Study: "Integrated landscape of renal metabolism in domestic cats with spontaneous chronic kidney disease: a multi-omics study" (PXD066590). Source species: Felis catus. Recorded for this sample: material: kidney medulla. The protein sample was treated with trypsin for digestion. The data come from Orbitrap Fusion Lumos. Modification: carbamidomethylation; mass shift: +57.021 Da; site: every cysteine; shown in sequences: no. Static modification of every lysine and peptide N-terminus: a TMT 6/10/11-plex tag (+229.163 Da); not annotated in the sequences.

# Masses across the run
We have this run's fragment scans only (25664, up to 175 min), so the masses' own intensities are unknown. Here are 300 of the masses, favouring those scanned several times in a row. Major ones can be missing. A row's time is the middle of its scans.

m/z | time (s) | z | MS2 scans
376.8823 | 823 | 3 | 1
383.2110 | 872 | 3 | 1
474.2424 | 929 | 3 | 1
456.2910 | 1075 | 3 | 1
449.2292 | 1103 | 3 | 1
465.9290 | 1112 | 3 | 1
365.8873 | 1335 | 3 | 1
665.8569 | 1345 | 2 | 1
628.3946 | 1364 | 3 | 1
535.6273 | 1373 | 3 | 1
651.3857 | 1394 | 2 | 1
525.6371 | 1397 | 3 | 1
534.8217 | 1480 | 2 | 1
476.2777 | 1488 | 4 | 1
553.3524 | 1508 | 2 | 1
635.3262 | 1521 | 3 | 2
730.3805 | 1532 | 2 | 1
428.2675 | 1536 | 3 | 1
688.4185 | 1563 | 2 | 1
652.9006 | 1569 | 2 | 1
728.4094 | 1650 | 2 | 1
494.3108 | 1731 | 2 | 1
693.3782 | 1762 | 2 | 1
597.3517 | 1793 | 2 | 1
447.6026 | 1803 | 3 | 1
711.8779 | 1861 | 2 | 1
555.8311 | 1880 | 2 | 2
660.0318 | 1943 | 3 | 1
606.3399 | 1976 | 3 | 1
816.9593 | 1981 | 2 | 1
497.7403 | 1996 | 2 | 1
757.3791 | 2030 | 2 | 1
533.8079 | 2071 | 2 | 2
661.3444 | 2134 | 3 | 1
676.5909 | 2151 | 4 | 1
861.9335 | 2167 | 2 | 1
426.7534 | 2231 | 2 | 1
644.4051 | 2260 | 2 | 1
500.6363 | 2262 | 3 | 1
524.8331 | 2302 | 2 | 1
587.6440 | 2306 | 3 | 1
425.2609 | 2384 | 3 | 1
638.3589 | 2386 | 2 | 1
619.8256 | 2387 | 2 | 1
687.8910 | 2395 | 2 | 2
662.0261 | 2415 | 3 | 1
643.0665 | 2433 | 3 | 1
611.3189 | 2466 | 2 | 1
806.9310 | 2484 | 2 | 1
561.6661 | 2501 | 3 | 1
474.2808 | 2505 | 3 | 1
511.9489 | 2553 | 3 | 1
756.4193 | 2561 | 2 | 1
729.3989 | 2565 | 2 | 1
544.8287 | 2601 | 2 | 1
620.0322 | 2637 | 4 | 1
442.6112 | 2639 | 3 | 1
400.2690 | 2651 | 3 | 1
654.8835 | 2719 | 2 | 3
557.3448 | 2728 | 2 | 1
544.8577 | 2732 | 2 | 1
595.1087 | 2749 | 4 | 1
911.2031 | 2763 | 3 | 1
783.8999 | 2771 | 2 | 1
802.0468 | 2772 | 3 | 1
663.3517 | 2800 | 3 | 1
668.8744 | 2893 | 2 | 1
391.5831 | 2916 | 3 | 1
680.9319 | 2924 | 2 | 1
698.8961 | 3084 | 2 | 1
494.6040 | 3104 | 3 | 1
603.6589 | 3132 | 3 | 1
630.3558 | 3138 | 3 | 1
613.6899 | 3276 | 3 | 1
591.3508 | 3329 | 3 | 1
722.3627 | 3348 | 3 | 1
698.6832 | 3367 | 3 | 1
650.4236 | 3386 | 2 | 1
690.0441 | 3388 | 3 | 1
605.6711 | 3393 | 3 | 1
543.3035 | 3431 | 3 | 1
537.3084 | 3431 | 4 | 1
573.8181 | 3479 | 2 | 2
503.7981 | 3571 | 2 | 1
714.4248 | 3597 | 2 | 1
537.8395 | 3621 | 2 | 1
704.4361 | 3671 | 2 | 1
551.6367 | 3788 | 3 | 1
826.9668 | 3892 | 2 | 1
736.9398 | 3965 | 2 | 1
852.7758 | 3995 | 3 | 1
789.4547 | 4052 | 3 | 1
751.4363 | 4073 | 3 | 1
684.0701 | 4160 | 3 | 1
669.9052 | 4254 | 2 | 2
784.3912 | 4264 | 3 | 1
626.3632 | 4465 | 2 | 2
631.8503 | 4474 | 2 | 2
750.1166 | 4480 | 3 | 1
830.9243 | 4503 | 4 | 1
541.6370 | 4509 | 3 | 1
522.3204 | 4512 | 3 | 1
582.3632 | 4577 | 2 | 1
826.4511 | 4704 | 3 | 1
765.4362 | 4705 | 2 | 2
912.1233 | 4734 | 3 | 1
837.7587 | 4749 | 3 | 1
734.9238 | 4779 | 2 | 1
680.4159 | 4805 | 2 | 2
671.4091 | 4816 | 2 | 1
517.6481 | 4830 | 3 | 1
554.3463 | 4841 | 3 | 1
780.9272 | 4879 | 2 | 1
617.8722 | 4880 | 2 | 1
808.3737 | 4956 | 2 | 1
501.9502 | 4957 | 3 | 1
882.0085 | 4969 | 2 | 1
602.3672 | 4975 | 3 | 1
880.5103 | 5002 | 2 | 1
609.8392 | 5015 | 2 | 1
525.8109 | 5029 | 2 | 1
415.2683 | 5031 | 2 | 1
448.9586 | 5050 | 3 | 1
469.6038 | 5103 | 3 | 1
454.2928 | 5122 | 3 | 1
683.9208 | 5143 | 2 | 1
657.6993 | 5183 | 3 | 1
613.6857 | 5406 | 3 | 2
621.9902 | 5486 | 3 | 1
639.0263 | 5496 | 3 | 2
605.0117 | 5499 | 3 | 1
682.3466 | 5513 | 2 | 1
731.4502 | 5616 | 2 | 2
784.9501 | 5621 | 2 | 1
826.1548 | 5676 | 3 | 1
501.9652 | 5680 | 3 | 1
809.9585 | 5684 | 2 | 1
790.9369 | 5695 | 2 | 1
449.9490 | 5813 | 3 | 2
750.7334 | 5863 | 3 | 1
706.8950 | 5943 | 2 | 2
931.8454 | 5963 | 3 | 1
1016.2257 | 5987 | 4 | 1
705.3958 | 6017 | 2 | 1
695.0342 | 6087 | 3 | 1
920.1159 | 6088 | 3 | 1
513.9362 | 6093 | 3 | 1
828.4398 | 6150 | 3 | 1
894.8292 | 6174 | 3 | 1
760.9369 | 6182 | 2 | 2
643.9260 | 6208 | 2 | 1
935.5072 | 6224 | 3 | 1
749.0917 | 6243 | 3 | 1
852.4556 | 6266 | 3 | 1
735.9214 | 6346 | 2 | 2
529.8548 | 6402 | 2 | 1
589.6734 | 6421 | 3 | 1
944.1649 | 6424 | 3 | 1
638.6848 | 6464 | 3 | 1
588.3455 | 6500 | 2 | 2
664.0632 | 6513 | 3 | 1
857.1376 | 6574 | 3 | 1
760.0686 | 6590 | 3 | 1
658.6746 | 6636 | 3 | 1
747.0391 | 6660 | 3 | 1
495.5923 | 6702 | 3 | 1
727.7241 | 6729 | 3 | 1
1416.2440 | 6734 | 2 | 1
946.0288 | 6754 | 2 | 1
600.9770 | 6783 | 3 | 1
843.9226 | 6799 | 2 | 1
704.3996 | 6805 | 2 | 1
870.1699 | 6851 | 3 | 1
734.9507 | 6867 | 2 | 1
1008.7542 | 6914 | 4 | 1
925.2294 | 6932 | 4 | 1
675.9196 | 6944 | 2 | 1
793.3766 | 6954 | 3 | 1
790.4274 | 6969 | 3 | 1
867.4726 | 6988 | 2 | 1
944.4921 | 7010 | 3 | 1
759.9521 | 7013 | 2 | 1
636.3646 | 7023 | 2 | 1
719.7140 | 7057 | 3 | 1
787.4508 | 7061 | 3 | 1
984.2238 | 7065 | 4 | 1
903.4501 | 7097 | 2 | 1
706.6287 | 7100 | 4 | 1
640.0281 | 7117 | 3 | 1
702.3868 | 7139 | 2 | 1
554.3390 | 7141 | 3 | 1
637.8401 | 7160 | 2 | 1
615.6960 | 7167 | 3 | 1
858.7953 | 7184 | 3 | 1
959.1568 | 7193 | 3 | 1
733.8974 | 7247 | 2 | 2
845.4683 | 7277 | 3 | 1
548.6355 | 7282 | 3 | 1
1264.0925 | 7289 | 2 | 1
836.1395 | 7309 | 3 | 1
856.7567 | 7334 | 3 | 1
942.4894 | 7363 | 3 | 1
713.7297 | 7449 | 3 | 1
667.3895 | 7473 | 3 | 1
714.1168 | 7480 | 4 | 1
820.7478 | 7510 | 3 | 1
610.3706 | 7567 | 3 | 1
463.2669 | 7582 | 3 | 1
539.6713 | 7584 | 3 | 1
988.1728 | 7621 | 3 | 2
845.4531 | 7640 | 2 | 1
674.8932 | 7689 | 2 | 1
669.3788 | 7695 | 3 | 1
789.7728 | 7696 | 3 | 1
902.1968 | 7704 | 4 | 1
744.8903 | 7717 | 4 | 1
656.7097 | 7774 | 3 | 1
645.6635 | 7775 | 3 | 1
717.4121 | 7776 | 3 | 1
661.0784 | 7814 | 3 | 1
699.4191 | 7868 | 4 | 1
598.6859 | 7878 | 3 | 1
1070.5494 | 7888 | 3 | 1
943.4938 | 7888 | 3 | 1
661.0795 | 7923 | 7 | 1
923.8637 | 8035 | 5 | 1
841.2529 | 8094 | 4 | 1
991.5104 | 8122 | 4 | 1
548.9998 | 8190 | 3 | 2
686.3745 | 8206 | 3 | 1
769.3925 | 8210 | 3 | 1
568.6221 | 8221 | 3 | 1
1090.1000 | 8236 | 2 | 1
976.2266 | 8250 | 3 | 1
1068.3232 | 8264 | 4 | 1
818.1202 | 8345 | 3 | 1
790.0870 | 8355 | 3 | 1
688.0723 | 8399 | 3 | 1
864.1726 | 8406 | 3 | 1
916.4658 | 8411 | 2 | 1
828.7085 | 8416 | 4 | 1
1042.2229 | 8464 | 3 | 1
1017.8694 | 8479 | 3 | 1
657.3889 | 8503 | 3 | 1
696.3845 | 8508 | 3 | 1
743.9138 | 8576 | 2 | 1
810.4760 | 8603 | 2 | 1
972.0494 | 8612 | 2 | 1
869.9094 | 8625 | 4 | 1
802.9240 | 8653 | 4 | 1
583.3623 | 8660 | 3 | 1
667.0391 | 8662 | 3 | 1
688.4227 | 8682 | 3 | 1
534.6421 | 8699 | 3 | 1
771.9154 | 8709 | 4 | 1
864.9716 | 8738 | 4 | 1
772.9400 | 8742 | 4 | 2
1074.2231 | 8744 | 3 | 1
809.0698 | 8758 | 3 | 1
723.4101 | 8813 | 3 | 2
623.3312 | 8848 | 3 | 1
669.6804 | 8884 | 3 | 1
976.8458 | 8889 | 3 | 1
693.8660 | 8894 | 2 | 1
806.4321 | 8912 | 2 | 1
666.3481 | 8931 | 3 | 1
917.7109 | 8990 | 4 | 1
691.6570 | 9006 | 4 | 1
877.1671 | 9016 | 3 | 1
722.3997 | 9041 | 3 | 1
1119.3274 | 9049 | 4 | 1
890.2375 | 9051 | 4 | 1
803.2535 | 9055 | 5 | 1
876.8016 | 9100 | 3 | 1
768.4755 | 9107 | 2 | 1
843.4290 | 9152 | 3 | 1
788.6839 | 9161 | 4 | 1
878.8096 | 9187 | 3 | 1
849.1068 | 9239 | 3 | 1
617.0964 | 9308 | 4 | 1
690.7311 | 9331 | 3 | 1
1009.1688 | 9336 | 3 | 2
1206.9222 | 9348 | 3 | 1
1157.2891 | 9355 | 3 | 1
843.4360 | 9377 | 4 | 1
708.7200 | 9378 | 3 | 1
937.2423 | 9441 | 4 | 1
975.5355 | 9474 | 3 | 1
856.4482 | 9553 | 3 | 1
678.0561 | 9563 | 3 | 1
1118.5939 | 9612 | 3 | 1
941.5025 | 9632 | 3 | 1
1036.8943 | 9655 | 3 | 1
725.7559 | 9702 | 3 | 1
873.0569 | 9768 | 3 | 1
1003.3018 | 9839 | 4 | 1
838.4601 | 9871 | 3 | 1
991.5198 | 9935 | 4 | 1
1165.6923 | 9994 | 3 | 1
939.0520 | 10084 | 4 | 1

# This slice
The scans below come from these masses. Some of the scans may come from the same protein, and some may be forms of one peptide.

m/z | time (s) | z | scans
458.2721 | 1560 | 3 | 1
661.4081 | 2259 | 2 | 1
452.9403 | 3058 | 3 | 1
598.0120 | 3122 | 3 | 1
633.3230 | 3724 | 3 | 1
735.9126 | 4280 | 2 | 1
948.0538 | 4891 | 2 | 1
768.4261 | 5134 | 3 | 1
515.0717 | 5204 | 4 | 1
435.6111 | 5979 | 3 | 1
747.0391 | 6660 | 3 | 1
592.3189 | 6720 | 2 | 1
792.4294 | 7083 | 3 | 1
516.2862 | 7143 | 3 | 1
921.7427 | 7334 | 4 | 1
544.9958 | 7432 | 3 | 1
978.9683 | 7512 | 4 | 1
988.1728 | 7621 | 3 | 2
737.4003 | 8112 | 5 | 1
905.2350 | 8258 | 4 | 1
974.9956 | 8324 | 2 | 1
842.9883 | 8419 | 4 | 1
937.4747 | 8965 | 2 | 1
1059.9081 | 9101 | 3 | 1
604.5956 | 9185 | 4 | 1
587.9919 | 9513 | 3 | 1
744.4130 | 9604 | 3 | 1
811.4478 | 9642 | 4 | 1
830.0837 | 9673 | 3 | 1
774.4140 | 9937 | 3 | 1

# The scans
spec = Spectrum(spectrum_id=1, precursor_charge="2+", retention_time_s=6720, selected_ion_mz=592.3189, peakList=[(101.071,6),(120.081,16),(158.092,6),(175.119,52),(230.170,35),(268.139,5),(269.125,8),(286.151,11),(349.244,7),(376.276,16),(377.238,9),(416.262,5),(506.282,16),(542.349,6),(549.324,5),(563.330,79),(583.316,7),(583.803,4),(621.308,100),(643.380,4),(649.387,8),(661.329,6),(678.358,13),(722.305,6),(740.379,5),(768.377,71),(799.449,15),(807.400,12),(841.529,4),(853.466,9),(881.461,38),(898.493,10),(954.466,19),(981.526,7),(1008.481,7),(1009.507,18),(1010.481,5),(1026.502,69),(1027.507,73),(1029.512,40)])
Peak identities: [(175.119, "y1 +R"), (416.262, "y3 +LQ"), (563.330, "y4 +F"), (678.358, "y5 +D"), (807.400, "y6 +E"), (377.238, "b1 +F"), (506.282, "b2 +E"), (621.308, "b3 +D"), (768.377, "b4 +F"), (881.461, "b5 +L"), (158.092, "y1-NH3"), (286.151, "y2-NH3"), (661.329, "y5-NH3"), (349.244, "a1"), (740.379, "a4"), (853.466, "a5"), (583.316, "p-H2O 2+"), (583.803, "p-NH3 2+"), (101.071, "imm Q"), (120.081, "imm F"), (230.170, "intact tag")]
Plausible peptides:
  FEDFLQR (near certain)

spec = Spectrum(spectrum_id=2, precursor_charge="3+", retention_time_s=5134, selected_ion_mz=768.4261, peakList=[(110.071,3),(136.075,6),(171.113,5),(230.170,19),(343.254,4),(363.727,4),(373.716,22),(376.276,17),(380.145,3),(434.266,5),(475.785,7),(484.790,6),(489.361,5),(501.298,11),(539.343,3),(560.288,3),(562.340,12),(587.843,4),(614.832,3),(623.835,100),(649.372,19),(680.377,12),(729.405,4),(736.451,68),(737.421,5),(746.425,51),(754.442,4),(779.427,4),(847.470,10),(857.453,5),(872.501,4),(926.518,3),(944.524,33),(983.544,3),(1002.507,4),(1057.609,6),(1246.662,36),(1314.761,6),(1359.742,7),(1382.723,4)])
Peak identities: [(376.276, "y1 +K"), (562.340, "y3 +GE"), (649.372, "y4 +S"), (746.425, "y5 +P"), (373.716, "y5 2+"), (847.470, "y6 +T"), (944.524, "y7 +P"), (1057.609, "y8 +L"), (501.298, "b2 +RD"), (754.442, "b5 +PGV"), (434.266, "b6 2+ +I"), (484.790, "b7 2+ +T"), (1246.662, "b9 +YD"), (623.835, "b9 2+"), (1359.742, "b10 +L"), (680.377, "b10 2+"), (779.427, "b12 2+ +PT"), (926.518, "y7-H2O"), (737.421, "b5-NH3"), (475.785, "b7-H2O 2+"), (614.832, "b9-H2O 2+"), (380.145, "int(TYD)"), (136.075, "imm Y"), (230.170, "intact tag")]
Plausible peptides:
  RDPGVITYDLPTPSGEK (near certain)

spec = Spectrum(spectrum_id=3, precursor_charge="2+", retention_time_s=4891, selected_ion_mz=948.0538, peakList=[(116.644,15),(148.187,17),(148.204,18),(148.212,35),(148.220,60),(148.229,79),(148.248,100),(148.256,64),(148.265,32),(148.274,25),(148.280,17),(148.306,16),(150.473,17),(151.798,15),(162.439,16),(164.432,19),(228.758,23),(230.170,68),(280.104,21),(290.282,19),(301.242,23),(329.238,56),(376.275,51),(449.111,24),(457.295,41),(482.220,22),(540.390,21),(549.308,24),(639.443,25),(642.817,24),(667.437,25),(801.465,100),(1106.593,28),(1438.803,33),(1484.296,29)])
Peak identities: [(376.275, "y1 +K"), (801.465, "y5"), (1438.803, "y11"), (329.238, "b1 +V"), (457.295, "b2 +Q"), (667.437, "b4 +PL"), (301.242, "a1"), (230.170, "intact tag")]
Plausible peptides:
  VQPLVEAQPNVDK (very likely)

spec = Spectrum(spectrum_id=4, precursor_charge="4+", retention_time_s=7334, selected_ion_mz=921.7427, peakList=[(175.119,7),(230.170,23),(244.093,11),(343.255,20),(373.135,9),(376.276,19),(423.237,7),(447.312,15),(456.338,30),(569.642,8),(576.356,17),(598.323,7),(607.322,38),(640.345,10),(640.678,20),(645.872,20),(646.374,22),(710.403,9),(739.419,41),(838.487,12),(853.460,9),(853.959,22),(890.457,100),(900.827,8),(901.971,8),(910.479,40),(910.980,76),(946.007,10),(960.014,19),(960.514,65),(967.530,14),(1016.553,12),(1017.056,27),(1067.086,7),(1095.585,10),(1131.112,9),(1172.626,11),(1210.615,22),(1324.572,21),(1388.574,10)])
Peak identities: [(376.276, "y1 +K"), (447.312, "y2 +A"), (576.356, "y3 +E"), (739.419, "y4 +Y"), (838.487, "y5 +V"), (967.530, "y6 +E"), (1095.585, "y7 +Q"), (343.255, "b1 +L"), (645.872, "b9 2+"), (710.403, "b10 2+ +Q[+0.9840]"), (853.959, "b13 2+ +TGE"), (569.642, "b13 3+"), (910.980, "b14 2+ +N"), (960.514, "b15 2+ +V"), (640.678, "b15 3+"), (1017.056, "b16 2+ +L"), (1131.112, "b18 2+ +VE"), (901.971, "b14-H2O 2+"), (1172.626, "b19-H2O 2+"), (244.093, "int(EN)"), (230.170, "intact tag"), (646.374, "b9 2+ 13C")]
Plausible peptides:
  LERPVTHIDQ[+0.9840]TGENVLVETLNQEVYEAK (toss-up)
  LERPVTHIDQTGEN[+0.9840]VLVETLNQEVYEAK (long shot)
Too few site-determining ions to place the modification firmly.

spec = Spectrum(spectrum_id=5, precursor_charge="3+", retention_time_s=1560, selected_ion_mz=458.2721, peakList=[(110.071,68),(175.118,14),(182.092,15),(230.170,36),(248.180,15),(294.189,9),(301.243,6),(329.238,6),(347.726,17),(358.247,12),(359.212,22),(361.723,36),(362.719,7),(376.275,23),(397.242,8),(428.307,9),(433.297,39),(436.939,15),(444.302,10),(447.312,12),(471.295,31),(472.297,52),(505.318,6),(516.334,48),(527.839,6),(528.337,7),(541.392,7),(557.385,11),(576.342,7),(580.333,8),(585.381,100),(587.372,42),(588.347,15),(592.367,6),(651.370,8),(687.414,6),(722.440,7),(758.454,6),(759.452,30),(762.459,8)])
Peak identities: [(376.275, "y1 +K"), (433.297, "y2 +G"), (580.333, "y3 +M[+15.9949]"), (651.370, "y4 +A"), (359.212, "b1 +E"), (472.297, "b2 +I"), (585.381, "b3 +L"), (722.440, "b4 +H"), (361.723, "b4 2+"), (397.242, "b5 2+ +A"), (516.334, "y3-CH4SO"), (587.372, "y4-CH4SO"), (444.302, "a2"), (557.385, "a3"), (436.939, "p-CH4SO 3+"), (110.071, "imm H"), (230.170, "intact tag")]
Plausible peptides:
  EILHAM[+15.9949]GK (near certain)

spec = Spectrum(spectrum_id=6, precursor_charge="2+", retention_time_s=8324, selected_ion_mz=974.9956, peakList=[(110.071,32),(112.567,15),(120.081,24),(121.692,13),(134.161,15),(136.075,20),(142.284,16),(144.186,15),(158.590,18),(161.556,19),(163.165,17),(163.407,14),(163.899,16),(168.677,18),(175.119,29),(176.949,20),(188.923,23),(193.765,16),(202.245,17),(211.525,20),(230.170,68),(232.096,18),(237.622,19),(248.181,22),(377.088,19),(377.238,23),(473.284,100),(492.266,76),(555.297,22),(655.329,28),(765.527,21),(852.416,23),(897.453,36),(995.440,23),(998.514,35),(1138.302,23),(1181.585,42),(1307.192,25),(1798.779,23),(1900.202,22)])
Peak identities: [(175.119, "y1 +R"), (473.284, "y4 +GIQ"), (852.416, "y7 +TYD"), (1181.585, "y10 +ETV"), (377.238, "b1 +F"), (492.266, "b2 +D"), (655.329, "b3 +Y"), (897.453, "b5 +IE"), (998.514, "b6 +T"), (120.081, "imm F"), (136.075, "imm Y"), (230.170, "intact tag")]
Plausible peptides:
  FDYIETVTYDGIQR (near certain)

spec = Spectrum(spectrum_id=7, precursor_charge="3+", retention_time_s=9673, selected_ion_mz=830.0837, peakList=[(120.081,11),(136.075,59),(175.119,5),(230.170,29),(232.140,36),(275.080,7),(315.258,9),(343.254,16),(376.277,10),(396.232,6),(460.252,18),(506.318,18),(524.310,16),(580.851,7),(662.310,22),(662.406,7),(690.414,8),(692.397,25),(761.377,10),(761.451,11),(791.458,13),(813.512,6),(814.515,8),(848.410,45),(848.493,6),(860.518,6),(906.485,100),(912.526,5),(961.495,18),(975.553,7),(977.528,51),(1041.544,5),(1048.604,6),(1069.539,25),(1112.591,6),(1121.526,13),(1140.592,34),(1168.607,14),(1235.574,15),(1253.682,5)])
Peak identities: [(175.119, "y1 +R"), (232.140, "y2 +G"), (460.252, "y4 +LD"), (662.310, "y6 +SD"), (761.377, "y7 +V"), (848.410, "y8 +S"), (961.495, "y9 +L"), (1121.526, "y10 +C"), (1235.574, "y11 +N"), (343.254, "b1 +L"), (506.318, "b2 +Y"), (692.397, "b3 +W"), (791.458, "b4 +V"), (906.485, "b5 +D"), (977.528, "b6 +A"), (1140.592, "b7 +Y"), (1253.682, "b8 +L"), (315.258, "a1"), (1112.591, "a7"), (275.080, "int(NC)"), (136.075, "imm Y"), (230.170, "intact tag")]
Plausible peptides:
  LYWVDAYLNCLSVSDLDGR (near certain)

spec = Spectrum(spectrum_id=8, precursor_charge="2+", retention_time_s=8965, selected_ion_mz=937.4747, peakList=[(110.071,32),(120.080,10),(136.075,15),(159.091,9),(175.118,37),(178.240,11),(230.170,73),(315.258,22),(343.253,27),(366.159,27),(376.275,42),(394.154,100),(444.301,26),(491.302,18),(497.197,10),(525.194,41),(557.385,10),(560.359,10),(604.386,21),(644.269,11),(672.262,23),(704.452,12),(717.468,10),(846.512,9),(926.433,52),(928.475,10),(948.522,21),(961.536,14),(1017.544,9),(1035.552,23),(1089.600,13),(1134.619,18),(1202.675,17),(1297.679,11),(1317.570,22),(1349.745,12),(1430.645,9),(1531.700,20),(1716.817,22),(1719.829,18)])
Peak identities: [(175.118, "y1 +R"), (926.433, "y7"), (1317.570, "y10 +FED"), (1430.645, "y11 +I"), (1531.700, "y12 +T"), (343.253, "b1 +L"), (444.301, "b2 +T"), (557.385, "b3 +I"), (704.452, "b4 +F"), (948.522, "b6 +ED"), (1035.552, "b7 +S"), (1134.619, "b8 +V"), (1297.679, "b9 +Y"), (1017.544, "b7-H2O"), (315.258, "a1"), (928.475, "p-H2O 2+"), (120.080, "imm F"), (136.075, "imm Y"), (159.091, "imm W"), (230.170, "intact tag")]
Plausible peptides:
  LTIFEDSVYWTDR (very likely)

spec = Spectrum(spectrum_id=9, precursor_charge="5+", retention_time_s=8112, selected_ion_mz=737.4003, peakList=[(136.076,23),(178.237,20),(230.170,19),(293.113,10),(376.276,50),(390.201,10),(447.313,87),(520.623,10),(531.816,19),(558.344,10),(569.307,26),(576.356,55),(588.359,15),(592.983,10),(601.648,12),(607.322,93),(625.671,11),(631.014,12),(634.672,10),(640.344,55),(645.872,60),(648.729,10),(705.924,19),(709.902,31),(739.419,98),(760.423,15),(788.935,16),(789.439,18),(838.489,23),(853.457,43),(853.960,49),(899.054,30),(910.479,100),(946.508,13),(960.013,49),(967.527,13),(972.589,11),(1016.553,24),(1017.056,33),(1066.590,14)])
Peak identities: [(376.276, "y1 +K"), (447.313, "y2 +A"), (576.356, "y3 +E"), (739.419, "y4 +Y"), (838.489, "y5 +V"), (967.527, "y6 +E"), (531.816, "b7 2+"), (588.359, "b8 2+ +I"), (645.872, "b9 2+ +D"), (709.902, "b10 2+ +Q"), (760.423, "b11 2+ +T"), (788.935, "b12 2+ +G"), (853.457, "b13 2+ +E"), (569.307, "b13 3+"), (910.479, "b14 2+ +N"), (607.322, "b14 3+"), (960.013, "b15 2+ +V"), (640.344, "b15 3+"), (1016.553, "b16 2+ +L"), (558.344, "y3-H2O"), (293.113, "int(YE)"), (136.076, "imm Y"), (230.170, "intact tag"), (789.439, "b12 2+ 13C"), (853.960, "b13 2+ 13C"), (1017.056, "b16 2+ 13C")]
Plausible peptides:
  LERPVTHIDQTGENVLVETLNQEVYEAK (near certain)

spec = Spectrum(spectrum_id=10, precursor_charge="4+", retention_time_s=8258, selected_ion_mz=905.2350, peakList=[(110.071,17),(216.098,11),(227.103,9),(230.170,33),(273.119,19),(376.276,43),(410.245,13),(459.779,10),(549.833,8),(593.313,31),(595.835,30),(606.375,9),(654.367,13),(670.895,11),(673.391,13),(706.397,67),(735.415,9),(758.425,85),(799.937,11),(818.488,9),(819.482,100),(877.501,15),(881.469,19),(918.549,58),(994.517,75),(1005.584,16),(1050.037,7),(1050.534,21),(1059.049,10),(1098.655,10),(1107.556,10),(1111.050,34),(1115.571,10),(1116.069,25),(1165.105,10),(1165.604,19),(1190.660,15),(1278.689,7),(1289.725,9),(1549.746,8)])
Peak identities: [(376.276, "y1 +K"), (654.367, "y3 +YD"), (1098.655, "y5 +SK"), (549.833, "y5 2+"), (606.375, "y6 2+ +I"), (670.895, "y7 2+ +E"), (735.415, "y8 2+ +E"), (799.937, "y9 2+ +E"), (881.469, "y10 2+ +Y"), (994.517, "y12 2+ +PE"), (1115.571, "y14 2+ +NQ"), (1165.105, "y15 2+ +V"), (593.313, "b3 +YAE"), (706.397, "b4 +L"), (819.482, "b5 +L"), (918.549, "b6 +V"), (1005.584, "b7 +S"), (1190.660, "b9 +QG"), (1289.725, "b10 +V"), (1050.037, "y13-NH3 2+"), (216.098, "int(SQ)"), (227.103, "int(PE)"), (273.119, "int(SQG)"), (230.170, "intact tag"), (1116.069, "y14 2+ 13C"), (1165.604, "y15 2+ 13C")]
Plausible peptides:
  YAELLVSQGVVNQPEYEEEISKYDK (near certain)

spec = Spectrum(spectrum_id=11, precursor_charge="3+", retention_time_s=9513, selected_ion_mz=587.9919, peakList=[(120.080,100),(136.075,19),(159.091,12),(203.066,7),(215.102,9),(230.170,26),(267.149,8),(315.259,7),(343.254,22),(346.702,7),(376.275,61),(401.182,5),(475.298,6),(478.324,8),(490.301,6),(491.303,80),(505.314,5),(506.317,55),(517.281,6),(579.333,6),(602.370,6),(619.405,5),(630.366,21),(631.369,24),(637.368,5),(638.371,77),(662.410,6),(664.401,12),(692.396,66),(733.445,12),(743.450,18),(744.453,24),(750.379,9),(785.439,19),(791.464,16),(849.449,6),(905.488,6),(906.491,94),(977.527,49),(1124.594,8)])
Peak identities: [(376.275, "y1 +K"), (491.303, "y2 +D"), (638.371, "y3 +F"), (785.439, "y4 +F"), (343.254, "b1 +L"), (506.317, "b2 +Y"), (692.396, "b3 +W"), (791.464, "b4 +V"), (906.491, "b5 +D"), (977.527, "b6 +A"), (1124.594, "b7 +F"), (315.259, "a1"), (478.324, "a2"), (664.401, "a3"), (215.102, "int(VD)"), (401.182, "int(WVD)"), (120.080, "imm F"), (136.075, "imm Y"), (159.091, "imm W"), (230.170, "intact tag")]
Plausible peptides:
  LYWVDAFFDK (near certain)

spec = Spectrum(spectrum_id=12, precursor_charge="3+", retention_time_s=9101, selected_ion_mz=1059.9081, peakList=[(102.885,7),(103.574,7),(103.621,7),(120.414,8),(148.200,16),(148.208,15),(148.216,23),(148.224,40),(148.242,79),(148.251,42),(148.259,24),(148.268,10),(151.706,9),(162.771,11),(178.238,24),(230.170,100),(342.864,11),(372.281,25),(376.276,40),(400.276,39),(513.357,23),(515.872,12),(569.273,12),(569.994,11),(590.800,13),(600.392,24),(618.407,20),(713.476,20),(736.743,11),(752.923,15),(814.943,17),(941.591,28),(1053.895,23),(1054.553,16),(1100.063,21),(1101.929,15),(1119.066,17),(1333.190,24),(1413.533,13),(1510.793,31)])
Peak identities: [(376.276, "y1 +K"), (618.407, "y3 +LE"), (1054.553, "y16 2+"), (1119.066, "y17 2+ +E"), (1333.190, "y21 2+"), (400.276, "b2 +GI"), (513.357, "b3 +I"), (600.392, "b4 +S"), (713.476, "b5 +I"), (941.591, "b7 +LD"), (814.943, "b12 2+"), (1100.063, "b18 2+"), (372.281, "a2"), (1053.895, "p-H2O 3+"), (230.170, "intact tag")]
Plausible peptides:
  GIISILDEECLRPGEATDLTFLEK (very likely)

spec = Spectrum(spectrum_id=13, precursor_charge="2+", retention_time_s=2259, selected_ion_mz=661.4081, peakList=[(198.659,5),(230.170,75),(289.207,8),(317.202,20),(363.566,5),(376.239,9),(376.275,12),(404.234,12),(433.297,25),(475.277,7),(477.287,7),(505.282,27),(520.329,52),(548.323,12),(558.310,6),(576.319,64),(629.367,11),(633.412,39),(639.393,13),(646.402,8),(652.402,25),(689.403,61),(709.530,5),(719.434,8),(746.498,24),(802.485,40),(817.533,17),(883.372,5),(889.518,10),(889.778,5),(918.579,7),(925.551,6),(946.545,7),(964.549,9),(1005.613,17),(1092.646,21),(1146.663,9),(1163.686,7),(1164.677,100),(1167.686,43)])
Peak identities: [(376.275, "y1 +K"), (433.297, "y2 +G"), (520.329, "y3 +S"), (633.412, "y4 +I"), (746.498, "y5 +I"), (817.533, "y6 +A"), (918.579, "y7 +T"), (1005.613, "y8 +S"), (317.202, "b1 +S"), (404.234, "b2 +S"), (505.282, "b3 +T"), (576.319, "b4 +A"), (689.403, "b5 +I"), (802.485, "b6 +I"), (889.518, "b7 +S"), (946.545, "b8 +G"), (558.310, "b4-H2O"), (289.207, "a1"), (376.239, "a2"), (477.287, "a3"), (548.323, "a4"), (652.402, "p-H2O 2+"), (230.170, "intact tag")]
Plausible peptides:
  SSTAIISGK (near certain)

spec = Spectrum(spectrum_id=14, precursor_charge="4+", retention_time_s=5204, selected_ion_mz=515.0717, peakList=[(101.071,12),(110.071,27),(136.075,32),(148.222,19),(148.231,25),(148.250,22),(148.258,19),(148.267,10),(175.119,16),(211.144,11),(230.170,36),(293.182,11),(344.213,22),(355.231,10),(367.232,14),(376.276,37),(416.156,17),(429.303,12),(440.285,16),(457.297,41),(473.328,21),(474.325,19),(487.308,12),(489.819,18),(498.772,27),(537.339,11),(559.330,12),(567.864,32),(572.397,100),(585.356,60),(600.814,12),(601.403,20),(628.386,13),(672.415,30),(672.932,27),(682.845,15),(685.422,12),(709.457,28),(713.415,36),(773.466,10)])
Peak identities: [(376.276, "y1 +K"), (572.397, "y3 +PV"), (709.457, "y4 +H"), (355.231, "y4 2+"), (440.285, "y6 2+ +AV"), (489.819, "y7 2+ +V"), (567.864, "y9 2+ +GV"), (672.932, "y11 2+ +PL"), (344.213, "b1 +N"), (457.297, "b2 +I"), (585.356, "b3 +Q"), (713.415, "b4 +Q"), (429.303, "a2"), (685.422, "a4"), (211.144, "int(PL)"), (367.232, "int(PLGV)"), (537.339, "int(PLGVVA)"), (101.071, "imm Q"), (110.071, "imm H"), (230.170, "intact tag")]
Plausible peptides:
  NIQQPLGVVAVHPVK (near certain)

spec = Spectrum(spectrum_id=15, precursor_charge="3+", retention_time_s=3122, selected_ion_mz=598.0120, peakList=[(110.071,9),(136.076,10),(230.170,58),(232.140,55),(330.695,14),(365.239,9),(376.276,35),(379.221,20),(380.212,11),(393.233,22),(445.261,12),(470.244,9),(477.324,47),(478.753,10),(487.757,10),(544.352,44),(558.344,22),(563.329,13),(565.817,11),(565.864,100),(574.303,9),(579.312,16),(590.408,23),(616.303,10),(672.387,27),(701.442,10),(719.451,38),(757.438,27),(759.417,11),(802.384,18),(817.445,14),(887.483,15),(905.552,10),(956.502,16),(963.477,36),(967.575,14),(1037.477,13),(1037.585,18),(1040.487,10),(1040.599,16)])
Peak identities: [(376.276, "y1 +K"), (477.324, "y2 +T"), (590.408, "y3 +I"), (719.451, "y4 +E"), (905.552, "y6 +SV"), (445.261, "b2 +SQ"), (558.344, "b3 +L"), (672.387, "b4 +N"), (759.417, "b5 +S"), (887.483, "b6 +Q"), (701.442, "y4-H2O"), (956.502, "b7-H2O"), (230.170, "intact tag")]
Plausible peptides:
  SQLNSQSVEITK (near certain)

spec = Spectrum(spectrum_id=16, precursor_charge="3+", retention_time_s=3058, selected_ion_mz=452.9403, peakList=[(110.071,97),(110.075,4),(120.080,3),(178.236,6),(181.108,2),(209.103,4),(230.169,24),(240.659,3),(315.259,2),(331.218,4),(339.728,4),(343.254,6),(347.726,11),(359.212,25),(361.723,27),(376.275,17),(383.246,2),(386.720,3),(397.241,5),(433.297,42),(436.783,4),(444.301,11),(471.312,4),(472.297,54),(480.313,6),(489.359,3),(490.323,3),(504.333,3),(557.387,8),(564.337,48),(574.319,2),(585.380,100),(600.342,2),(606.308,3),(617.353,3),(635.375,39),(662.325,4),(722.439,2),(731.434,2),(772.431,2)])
Compared with scan 5, this peptide measures about 16.00 Da lighter. Shared peaks include that scan's b1, b2, b3, b4, b4 2+, b5 2+, y1 and y2. Shifted by that mass: scan 5's y3 to 564.337, y4 to 635.375.
Peak identities: [(376.275, "y1 +K"), (433.297, "y2 +G"), (564.337, "y3 +M"), (635.375, "y4 +A"), (772.431, "y5 +H"), (386.720, "y5 2+"), (359.212, "b1 +E"), (472.297, "b2 +I"), (585.380, "b3 +L"), (722.439, "b4 +H"), (361.723, "b4 2+"), (397.241, "b5 2+ +A"), (331.218, "a1"), (444.301, "a2"), (557.387, "a3"), (181.108, "int(HA-CO)"), (209.103, "int(HA)"), (110.071, "imm H"), (230.169, "intact tag")]
Plausible peptides:
  EILHAMGK (near certain)

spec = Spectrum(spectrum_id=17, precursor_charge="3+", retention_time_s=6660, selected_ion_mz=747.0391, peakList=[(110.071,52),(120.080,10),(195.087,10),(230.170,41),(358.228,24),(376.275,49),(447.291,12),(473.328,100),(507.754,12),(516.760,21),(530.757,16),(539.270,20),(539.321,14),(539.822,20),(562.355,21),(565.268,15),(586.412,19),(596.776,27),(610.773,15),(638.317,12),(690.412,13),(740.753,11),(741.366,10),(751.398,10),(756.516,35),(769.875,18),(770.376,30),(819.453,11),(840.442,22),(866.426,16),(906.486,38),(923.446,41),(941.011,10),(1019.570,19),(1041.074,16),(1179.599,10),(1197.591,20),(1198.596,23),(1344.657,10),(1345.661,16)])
Peak identities: [(376.275, "y1 +K"), (562.355, "y2 +W"), (690.412, "y3 +Q"), (819.453, "y4 +E"), (906.486, "y5 +S"), (1019.570, "y6 +I"), (1179.599, "y7 +C"), (638.317, "b3 +FTC"), (751.398, "b4 +L"), (866.426, "b5 +N[+0.9840]"), (923.446, "b6 +G"), (530.757, "b7 2+ +H"), (610.773, "b8 2+ +C"), (741.366, "p-NH3 3+"), (110.071, "imm H"), (120.080, "imm F"), (230.170, "intact tag")]
Plausible peptides:
  FTCLN[+0.9840]GHCISEQWK (near certain)

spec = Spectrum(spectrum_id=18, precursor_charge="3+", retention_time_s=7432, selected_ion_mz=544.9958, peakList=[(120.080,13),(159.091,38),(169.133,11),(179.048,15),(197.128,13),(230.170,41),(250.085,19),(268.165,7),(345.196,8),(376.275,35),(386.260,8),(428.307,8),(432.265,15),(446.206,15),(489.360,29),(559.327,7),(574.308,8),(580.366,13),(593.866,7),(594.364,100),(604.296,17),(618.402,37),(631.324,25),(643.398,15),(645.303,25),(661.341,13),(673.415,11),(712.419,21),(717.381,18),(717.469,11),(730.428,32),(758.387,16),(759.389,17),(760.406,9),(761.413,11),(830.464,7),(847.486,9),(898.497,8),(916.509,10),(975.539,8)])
Peak identities: [(376.275, "y1 +K"), (489.360, "y2 +L"), (618.402, "y3 +E"), (717.469, "y4 +V"), (643.398, "b5"), (730.428, "b6 +S"), (916.509, "b7 +W"), (712.419, "b6-H2O"), (898.497, "b7-H2O"), (159.091, "imm W"), (230.170, "intact tag")]
Plausible peptides:
  AVGSVSWVELK (near certain)

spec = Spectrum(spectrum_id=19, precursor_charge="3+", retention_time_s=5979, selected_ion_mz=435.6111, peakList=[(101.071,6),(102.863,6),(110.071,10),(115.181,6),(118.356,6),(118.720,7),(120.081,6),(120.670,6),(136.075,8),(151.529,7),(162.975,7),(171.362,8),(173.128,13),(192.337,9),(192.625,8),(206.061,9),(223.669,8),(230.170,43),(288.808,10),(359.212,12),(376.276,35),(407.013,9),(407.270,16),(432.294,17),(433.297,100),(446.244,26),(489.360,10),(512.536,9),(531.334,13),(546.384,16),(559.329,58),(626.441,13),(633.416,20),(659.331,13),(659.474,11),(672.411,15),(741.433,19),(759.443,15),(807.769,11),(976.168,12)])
Peak identities: [(376.276, "y1 +K"), (433.297, "y2 +G"), (546.384, "y3 +I"), (633.416, "y4 +S"), (359.212, "b1 +E"), (446.244, "b2 +S"), (559.329, "b3 +L"), (672.411, "b4 +L"), (759.443, "b5 +S"), (741.433, "b5-H2O"), (531.334, "a3"), (230.170, "intact tag")]
Plausible peptides:
  ESLLSIGK (near certain)

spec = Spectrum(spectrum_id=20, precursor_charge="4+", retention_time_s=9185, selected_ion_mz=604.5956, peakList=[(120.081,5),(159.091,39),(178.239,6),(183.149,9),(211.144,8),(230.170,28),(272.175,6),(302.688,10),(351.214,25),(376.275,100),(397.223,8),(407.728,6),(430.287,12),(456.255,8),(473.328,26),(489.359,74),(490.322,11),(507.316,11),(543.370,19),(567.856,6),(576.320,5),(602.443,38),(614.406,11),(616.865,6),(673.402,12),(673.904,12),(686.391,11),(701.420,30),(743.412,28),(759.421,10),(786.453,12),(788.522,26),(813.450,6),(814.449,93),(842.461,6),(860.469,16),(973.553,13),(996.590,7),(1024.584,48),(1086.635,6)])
Peak identities: [(376.275, "y1 +K"), (507.316, "y2 +M"), (302.688, "y3 2+ +P"), (701.420, "y4 +P"), (351.214, "y4 2+"), (490.322, "b2 +IF"), (759.421, "b5 +PGD"), (860.469, "b6 +T"), (973.553, "b7 +I"), (1086.635, "b8 +L"), (842.461, "b6-H2O"), (120.081, "imm F"), (230.170, "intact tag")]
Plausible peptides:
  IFPGDTILETGEVIPPMK (near certain)

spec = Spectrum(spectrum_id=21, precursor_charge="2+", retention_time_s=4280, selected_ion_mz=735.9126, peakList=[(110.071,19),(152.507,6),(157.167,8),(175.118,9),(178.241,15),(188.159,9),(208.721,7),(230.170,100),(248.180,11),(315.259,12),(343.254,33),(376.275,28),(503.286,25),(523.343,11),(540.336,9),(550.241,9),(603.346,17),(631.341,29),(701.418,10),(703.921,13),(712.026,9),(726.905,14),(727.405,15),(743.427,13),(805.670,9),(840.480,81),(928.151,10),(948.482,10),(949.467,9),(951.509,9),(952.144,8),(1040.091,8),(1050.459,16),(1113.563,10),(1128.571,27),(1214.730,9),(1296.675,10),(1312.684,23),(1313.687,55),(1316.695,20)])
Peak identities: [(376.275, "y1 +K"), (523.343, "y2 +F"), (743.427, "y4 +GY"), (840.480, "y5 +P"), (1128.571, "y7 +CQ"), (343.254, "b1 +I"), (503.286, "b2 +C"), (631.341, "b3 +Q"), (948.482, "b6 +PGY"), (951.509, "y6-NH3"), (315.259, "a1"), (603.346, "a3"), (726.905, "p-H2O 2+"), (727.405, "p-NH3 2+"), (230.170, "intact tag")]
Plausible peptides:
  ICQPGYFK (near certain)

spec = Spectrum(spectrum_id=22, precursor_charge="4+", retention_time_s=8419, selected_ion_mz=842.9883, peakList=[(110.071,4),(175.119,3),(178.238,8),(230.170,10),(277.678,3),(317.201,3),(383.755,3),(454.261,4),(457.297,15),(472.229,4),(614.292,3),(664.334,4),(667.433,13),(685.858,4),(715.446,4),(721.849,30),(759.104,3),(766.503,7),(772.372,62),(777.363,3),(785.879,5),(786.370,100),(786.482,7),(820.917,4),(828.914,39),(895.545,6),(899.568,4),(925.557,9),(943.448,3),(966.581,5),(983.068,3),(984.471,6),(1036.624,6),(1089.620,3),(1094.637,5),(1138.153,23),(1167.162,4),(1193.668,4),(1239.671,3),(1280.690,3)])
Peak identities: [(175.119, "y1 +R"), (715.446, "y6"), (786.482, "y7 +A"), (899.568, "y8 +L"), (1036.624, "y9 +H"), (1280.690, "y11 +ED"), (925.557, "y14 2+ +KLV"), (983.068, "y15 2+ +D"), (1089.620, "y17 2+ +NV"), (1138.153, "y18 2+ +P"), (759.104, "y18 3+"), (457.297, "b2 +VQ"), (667.433, "b4 +PL"), (766.503, "b5 +V"), (895.545, "b6 +E"), (966.581, "b7 +A"), (1094.637, "b8 +Q"), (1167.162, "b17 2+"), (1193.668, "y19-NH3 2+"), (110.071, "imm H"), (230.170, "intact tag")]
Plausible peptides:
  VQPLVEAQPNVDKLVEDHLAVQSLIR (near certain)

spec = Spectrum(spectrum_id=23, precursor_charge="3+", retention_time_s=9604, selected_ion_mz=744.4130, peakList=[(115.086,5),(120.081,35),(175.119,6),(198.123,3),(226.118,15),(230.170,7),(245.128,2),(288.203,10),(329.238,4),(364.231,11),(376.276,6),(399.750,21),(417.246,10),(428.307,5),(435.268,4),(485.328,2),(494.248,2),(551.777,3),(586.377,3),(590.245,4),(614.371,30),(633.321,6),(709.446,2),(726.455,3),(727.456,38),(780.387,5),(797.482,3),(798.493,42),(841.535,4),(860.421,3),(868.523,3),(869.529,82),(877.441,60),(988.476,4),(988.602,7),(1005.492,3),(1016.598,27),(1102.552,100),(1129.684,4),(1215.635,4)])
Peak identities: [(175.119, "y1 +R"), (288.203, "y2 +I"), (417.246, "y3 +E"), (633.321, "y5 +TD"), (780.387, "y6 +F"), (877.441, "y7 +P"), (1005.492, "y8 +Q"), (1102.552, "y9 +P"), (551.777, "y9 2+"), (1215.635, "y10 +L"), (329.238, "b1 +V"), (428.307, "b2 +V"), (485.328, "b3 +G"), (614.371, "b4 +E"), (727.456, "b5 +L"), (798.493, "b6 +A"), (869.529, "b7 +A"), (1016.598, "b8 +F"), (1129.684, "b9 +L"), (860.421, "y7-NH3"), (988.476, "y8-NH3"), (494.248, "y8-H2O 2+"), (709.446, "b5-H2O"), (586.377, "a4"), (841.535, "a7"), (988.602, "a8"), (198.123, "int(PQ-CO)"), (226.118, "int(PQ)"), (245.128, "int(PF)"), (590.245, "int(PFTDE)"), (120.081, "imm F"), (230.170, "intact tag")]
Plausible peptides:
  VVGELAAFLPQPFTDEIR (near certain)

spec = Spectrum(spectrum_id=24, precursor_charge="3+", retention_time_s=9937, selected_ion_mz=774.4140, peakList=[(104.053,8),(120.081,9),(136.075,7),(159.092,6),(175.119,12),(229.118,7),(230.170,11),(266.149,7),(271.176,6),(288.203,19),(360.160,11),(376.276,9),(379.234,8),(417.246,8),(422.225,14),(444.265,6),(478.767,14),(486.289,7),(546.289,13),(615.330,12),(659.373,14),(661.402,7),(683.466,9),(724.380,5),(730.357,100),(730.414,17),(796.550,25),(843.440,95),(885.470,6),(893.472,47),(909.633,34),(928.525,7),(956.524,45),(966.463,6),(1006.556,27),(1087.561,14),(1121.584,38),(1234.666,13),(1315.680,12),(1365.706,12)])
Peak identities: [(175.119, "y1 +R"), (288.203, "y2 +L"), (417.246, "y3 +E"), (546.289, "y4 +E"), (659.373, "y5 +I"), (730.414, "y6 +A"), (893.472, "y7 +Y"), (1006.556, "y8 +I"), (1121.584, "y9 +D"), (1234.666, "y10 +L"), (1365.706, "y11 +M"), (486.289, "b4"), (615.330, "b5 +E"), (730.357, "b6 +D"), (843.440, "b7 +L"), (956.524, "b8 +I"), (1087.561, "b9 +M"), (1315.680, "b11 +LD"), (271.176, "y2-NH3"), (928.525, "a8"), (229.118, "int(DL)"), (360.160, "int(MLD)"), (104.053, "imm M"), (136.075, "imm Y"), (230.170, "intact tag")]
Plausible peptides:
  GAGAEDLIMLDIYAIEELR (near certain)

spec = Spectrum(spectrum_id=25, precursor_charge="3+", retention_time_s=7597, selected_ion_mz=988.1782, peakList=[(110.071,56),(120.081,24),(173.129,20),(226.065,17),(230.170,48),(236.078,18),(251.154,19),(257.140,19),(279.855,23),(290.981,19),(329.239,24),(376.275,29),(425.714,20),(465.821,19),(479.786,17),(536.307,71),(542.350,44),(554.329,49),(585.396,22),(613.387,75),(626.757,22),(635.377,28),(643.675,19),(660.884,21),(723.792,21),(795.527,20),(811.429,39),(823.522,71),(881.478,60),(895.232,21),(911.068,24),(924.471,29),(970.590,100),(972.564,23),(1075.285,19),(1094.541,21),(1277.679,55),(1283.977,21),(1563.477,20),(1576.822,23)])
Peak identities: [(376.275, "y1 +K"), (536.307, "y2 +C"), (635.377, "y3 +V"), (329.239, "b1 +V"), (542.350, "b3 +VN"), (613.387, "b4 +A"), (823.522, "b6 +PI"), (970.590, "b7 +F"), (554.329, "b8 2+ +H"), (660.884, "b10 2+ +VN"), (811.429, "b13 2+ +ADD"), (924.471, "b15 2+ +PE"), (881.478, "y5-CH4SO"), (1277.679, "y9-CH4SO"), (585.396, "a4"), (795.527, "a6"), (110.071, "imm H"), (120.081, "imm F"), (230.170, "intact tag")]
Plausible peptides:
  VVNAPIFHVNADDPEAVM[+15.9949]YVCK (near certain)

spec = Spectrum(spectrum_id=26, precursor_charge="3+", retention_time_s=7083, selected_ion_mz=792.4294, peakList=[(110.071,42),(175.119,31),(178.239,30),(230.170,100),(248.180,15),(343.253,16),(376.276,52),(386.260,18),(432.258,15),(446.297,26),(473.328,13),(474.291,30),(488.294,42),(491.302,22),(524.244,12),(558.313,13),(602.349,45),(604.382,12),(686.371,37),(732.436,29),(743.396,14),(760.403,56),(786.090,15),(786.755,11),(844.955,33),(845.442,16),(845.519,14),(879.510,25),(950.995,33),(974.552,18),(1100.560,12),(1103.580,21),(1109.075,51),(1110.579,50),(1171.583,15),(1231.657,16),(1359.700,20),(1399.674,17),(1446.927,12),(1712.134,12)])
Peak identities: [(376.276, "y1 +K"), (491.302, "y2 +D"), (604.382, "y3 +I"), (879.510, "y5 +FQ"), (343.253, "b1 +L"), (732.436, "b4 +FNQ"), (845.519, "b5 +L"), (974.552, "b6 +E"), (1103.580, "b7 +E"), (1231.657, "b8 +Q"), (1359.700, "b9 +Q"), (786.755, "p-NH3 3+"), (110.071, "imm H"), (230.170, "intact tag")]
Plausible peptides:
  LFNQLEEQQHFQIDK (near certain)

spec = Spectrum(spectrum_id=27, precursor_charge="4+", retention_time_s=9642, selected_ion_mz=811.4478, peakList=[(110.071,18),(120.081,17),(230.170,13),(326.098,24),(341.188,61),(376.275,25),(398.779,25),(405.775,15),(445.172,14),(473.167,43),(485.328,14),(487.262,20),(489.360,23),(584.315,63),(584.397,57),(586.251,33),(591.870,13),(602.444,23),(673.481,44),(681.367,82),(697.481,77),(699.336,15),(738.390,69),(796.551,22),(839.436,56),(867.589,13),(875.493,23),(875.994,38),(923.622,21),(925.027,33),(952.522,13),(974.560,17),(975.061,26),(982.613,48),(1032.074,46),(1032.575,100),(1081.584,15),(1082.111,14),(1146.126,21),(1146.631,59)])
Peak identities: [(487.262, "y5"), (584.315, "y6 +P"), (681.367, "y7 +P"), (341.188, "y7 2+"), (738.390, "y8 +G"), (839.436, "y9 +T"), (952.522, "y10 +L"), (485.328, "b3 +VVG"), (584.397, "b4 +V"), (697.481, "b5 +L"), (796.551, "b6 +V"), (867.589, "b7 +A"), (982.613, "b8 +D"), (875.493, "b15 2+"), (925.027, "b16 2+ +V"), (974.560, "b17 2+ +V"), (1032.074, "b18 2+ +D"), (1146.126, "b20 2+ +VE"), (110.071, "imm H"), (230.170, "intact tag"), (875.994, "b15 2+ 13C"), (975.061, "b17 2+ 13C"), (1032.575, "b18 2+ 13C")]
Plausible peptides:
  VVGVLVADLSLADMHVVDVELTGPPGPTGR (near certain)

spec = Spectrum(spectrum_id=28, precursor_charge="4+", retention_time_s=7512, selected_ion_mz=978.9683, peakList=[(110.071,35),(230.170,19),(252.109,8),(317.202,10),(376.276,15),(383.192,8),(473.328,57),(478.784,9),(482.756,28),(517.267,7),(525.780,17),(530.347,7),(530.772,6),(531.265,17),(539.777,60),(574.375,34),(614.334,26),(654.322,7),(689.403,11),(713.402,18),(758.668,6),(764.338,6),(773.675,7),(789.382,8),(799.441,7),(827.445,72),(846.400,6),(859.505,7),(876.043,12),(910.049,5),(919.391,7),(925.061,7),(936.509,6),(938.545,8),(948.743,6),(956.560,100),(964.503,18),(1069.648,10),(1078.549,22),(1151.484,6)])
Peak identities: [(376.276, "y1 +K"), (473.328, "y2 +P"), (574.375, "y3 +T"), (689.403, "y4 +D"), (859.505, "y6 +GL"), (956.560, "y7 +P"), (478.784, "y7 2+"), (1069.648, "y8 +L"), (317.202, "b1 +S"), (614.334, "b4 +PAE"), (713.402, "b5 +V"), (827.445, "b6 +N"), (964.503, "b7 +H"), (482.756, "b7 2+"), (1078.549, "b8 +N"), (539.777, "b8 2+"), (789.382, "b12 2+"), (846.400, "b13 2+ +N"), (773.675, "b19 3+"), (876.043, "b21 3+ +FC"), (925.061, "b22 3+ +F"), (948.743, "b23 3+ +A"), (938.545, "y7-H2O"), (530.772, "b8-H2O 2+"), (531.265, "b8-NH3 2+"), (1151.484, "b19-NH3 2+"), (936.509, "a7"), (252.109, "int(NH)"), (383.192, "int(PGLD)"), (110.071, "imm H"), (230.170, "intact tag")]
Plausible peptides:
  SPAEVNHNPCLENN[+0.9840]GGCTHFCFALPGLDTPK (likely)

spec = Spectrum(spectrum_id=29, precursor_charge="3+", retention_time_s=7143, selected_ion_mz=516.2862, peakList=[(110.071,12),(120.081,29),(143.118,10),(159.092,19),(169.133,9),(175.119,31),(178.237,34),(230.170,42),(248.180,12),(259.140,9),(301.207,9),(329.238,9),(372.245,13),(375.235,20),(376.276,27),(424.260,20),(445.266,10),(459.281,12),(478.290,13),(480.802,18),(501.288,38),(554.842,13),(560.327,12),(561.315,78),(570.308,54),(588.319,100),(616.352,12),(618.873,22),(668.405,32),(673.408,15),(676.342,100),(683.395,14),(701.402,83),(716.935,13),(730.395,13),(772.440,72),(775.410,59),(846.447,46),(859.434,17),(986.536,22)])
Peak identities: [(175.119, "y1 +R"), (375.235, "y3 +VT"), (561.315, "y4 +W"), (676.342, "y5 +D"), (775.410, "y6 +V"), (846.447, "y7 +A"), (301.207, "b1 +A"), (372.245, "b2 +A"), (501.288, "b3 +E"), (588.319, "b4 +S"), (701.402, "b5 +L"), (772.440, "b6 +A"), (986.536, "b8 +VD"), (259.140, "y2-NH3"), (570.308, "b4-H2O"), (683.395, "b5-H2O"), (560.327, "a4"), (673.408, "a5"), (159.092, "imm W"), (230.170, "intact tag")]
Plausible peptides:
  AAESLAVDWVTR (near certain)

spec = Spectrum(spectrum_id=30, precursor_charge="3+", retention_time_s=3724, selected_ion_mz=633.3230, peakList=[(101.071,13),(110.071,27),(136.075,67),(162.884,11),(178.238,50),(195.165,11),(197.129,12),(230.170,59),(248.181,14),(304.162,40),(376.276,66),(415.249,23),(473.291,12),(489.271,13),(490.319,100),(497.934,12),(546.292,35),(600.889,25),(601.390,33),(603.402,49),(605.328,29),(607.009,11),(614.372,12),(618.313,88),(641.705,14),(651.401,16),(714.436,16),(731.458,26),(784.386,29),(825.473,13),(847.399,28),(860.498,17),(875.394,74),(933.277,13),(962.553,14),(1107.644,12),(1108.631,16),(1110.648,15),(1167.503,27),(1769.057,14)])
Peak identities: [(376.276, "y1 +K"), (490.319, "y2 +N"), (603.402, "y3 +L"), (731.458, "y4 +Q"), (860.498, "y5 +E"), (489.271, "b2 +VC"), (618.313, "b3 +E"), (875.394, "b5 +PC"), (1167.503, "b7 +YE"), (473.291, "y2-NH3"), (714.436, "y4-NH3"), (847.399, "a5"), (101.071, "imm Q"), (136.075, "imm Y"), (230.170, "intact tag")]
Plausible peptides:
  VCEPCYEQLNK (near certain)

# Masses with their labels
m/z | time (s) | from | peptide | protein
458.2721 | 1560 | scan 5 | EILHAM[+15.9949]GK | MAOB
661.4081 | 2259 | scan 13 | SSTAIISGK | LRP2
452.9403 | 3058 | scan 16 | EILHAMGK | MAOB
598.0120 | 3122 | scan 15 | SQLNSQSVEITK | USO1
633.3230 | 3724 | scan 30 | VCEPCYEQLNK | HGS
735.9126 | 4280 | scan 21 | ICQPGYFK | LRP2
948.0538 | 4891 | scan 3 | VQPLVEAQPNVDK | OGDH
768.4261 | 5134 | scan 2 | RDPGVITYDLPTPSGEK | VARS1
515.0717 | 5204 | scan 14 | NIQQPLGVVAVHPVK | LRP2
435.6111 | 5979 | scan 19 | ESLLSIGK | FAM136A
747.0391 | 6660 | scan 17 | FTCLN[+0.9840]GHCISEQWK | LRP2
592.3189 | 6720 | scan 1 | FEDFLQR | OGDH
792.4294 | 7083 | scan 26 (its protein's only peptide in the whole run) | LFNQLEEQQHFQIDK | THNSL1 (rests on one peptide)
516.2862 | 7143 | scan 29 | AAESLAVDWVTR | LRP2
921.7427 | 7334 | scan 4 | LERPVTHIDQ[+0.9840]TGENVLVETLNQEVYEAK (site uncertain) | MAOB
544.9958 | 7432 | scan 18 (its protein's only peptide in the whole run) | AVGSVSWVELK | Chloride channel protein (A0ABI8ANA9) (rests on one peptide)
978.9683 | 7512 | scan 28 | SPAEVNHNPCLENN[+0.9840]GGCTHFCFALPGLDTPK (uncertain) | LRP2, if the peptide is right
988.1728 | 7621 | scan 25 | VVNAPIFHVNADDPEAVM[+15.9949]YVCK | OGDH
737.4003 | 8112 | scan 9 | LERPVTHIDQTGENVLVETLNQEVYEAK | MAOB
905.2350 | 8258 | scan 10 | YAELLVSQGVVNQPEYEEEISKYDK | OGDH
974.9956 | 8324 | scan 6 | FDYIETVTYDGIQR | LRP2
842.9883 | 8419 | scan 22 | VQPLVEAQPNVDKLVEDHLAVQSLIR | OGDH
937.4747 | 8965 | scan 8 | LTIFEDSVYWTDR | LRP2
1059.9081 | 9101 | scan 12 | GIISILDEECLRPGEATDLTFLEK | MYO1C
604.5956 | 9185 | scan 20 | IFPGDTILETGEVIPPMK | NDUFB6
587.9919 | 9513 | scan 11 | LYWVDAFFDK | LRP2
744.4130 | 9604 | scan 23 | VVGELAAFLPQPFTDEIR | NAAA
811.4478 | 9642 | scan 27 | VVGVLVADLSLADMHVVDVELTGPPGPTGR | Aspartate dehydrogenase domain-containing protein (A0ABI8AKY7)
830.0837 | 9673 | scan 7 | LYWVDAYLNCLSVSDLDGR | LRP2
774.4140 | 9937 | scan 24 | GAGAEDLIMLDIYAIEELR | AARS1

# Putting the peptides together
- Scans 1, 3, 10, 22 and 25: 5 peptides of 2-oxoglutarate dehydrogenase complex component E1 (OGDH, A0ABI7XT75). These scans cover residues 121-146, 275-281, 478-499 and 551-575 of its 1034 residues.
- Scans 4, 5, 9 and 16: 2 peptides of Amine oxidase (MAOB, A0ABI7VS46). These scans cover residues 233-260 and 451-458 of its 522 residues.
- Scans 6, 7, 8, 11, 13, 14, 17, 21 and 29: 9 peptides of EGF-like domain-containing protein (LRP2, A0ABI8A380). These scans cover residues 576-589, 882-891, 1651-1663, 1685-1699, 2458-2466, 2705-2718, 3271-3282, 3284-3302 and 3634-3641 of its 4651 residues. Scan 28 may belong here too.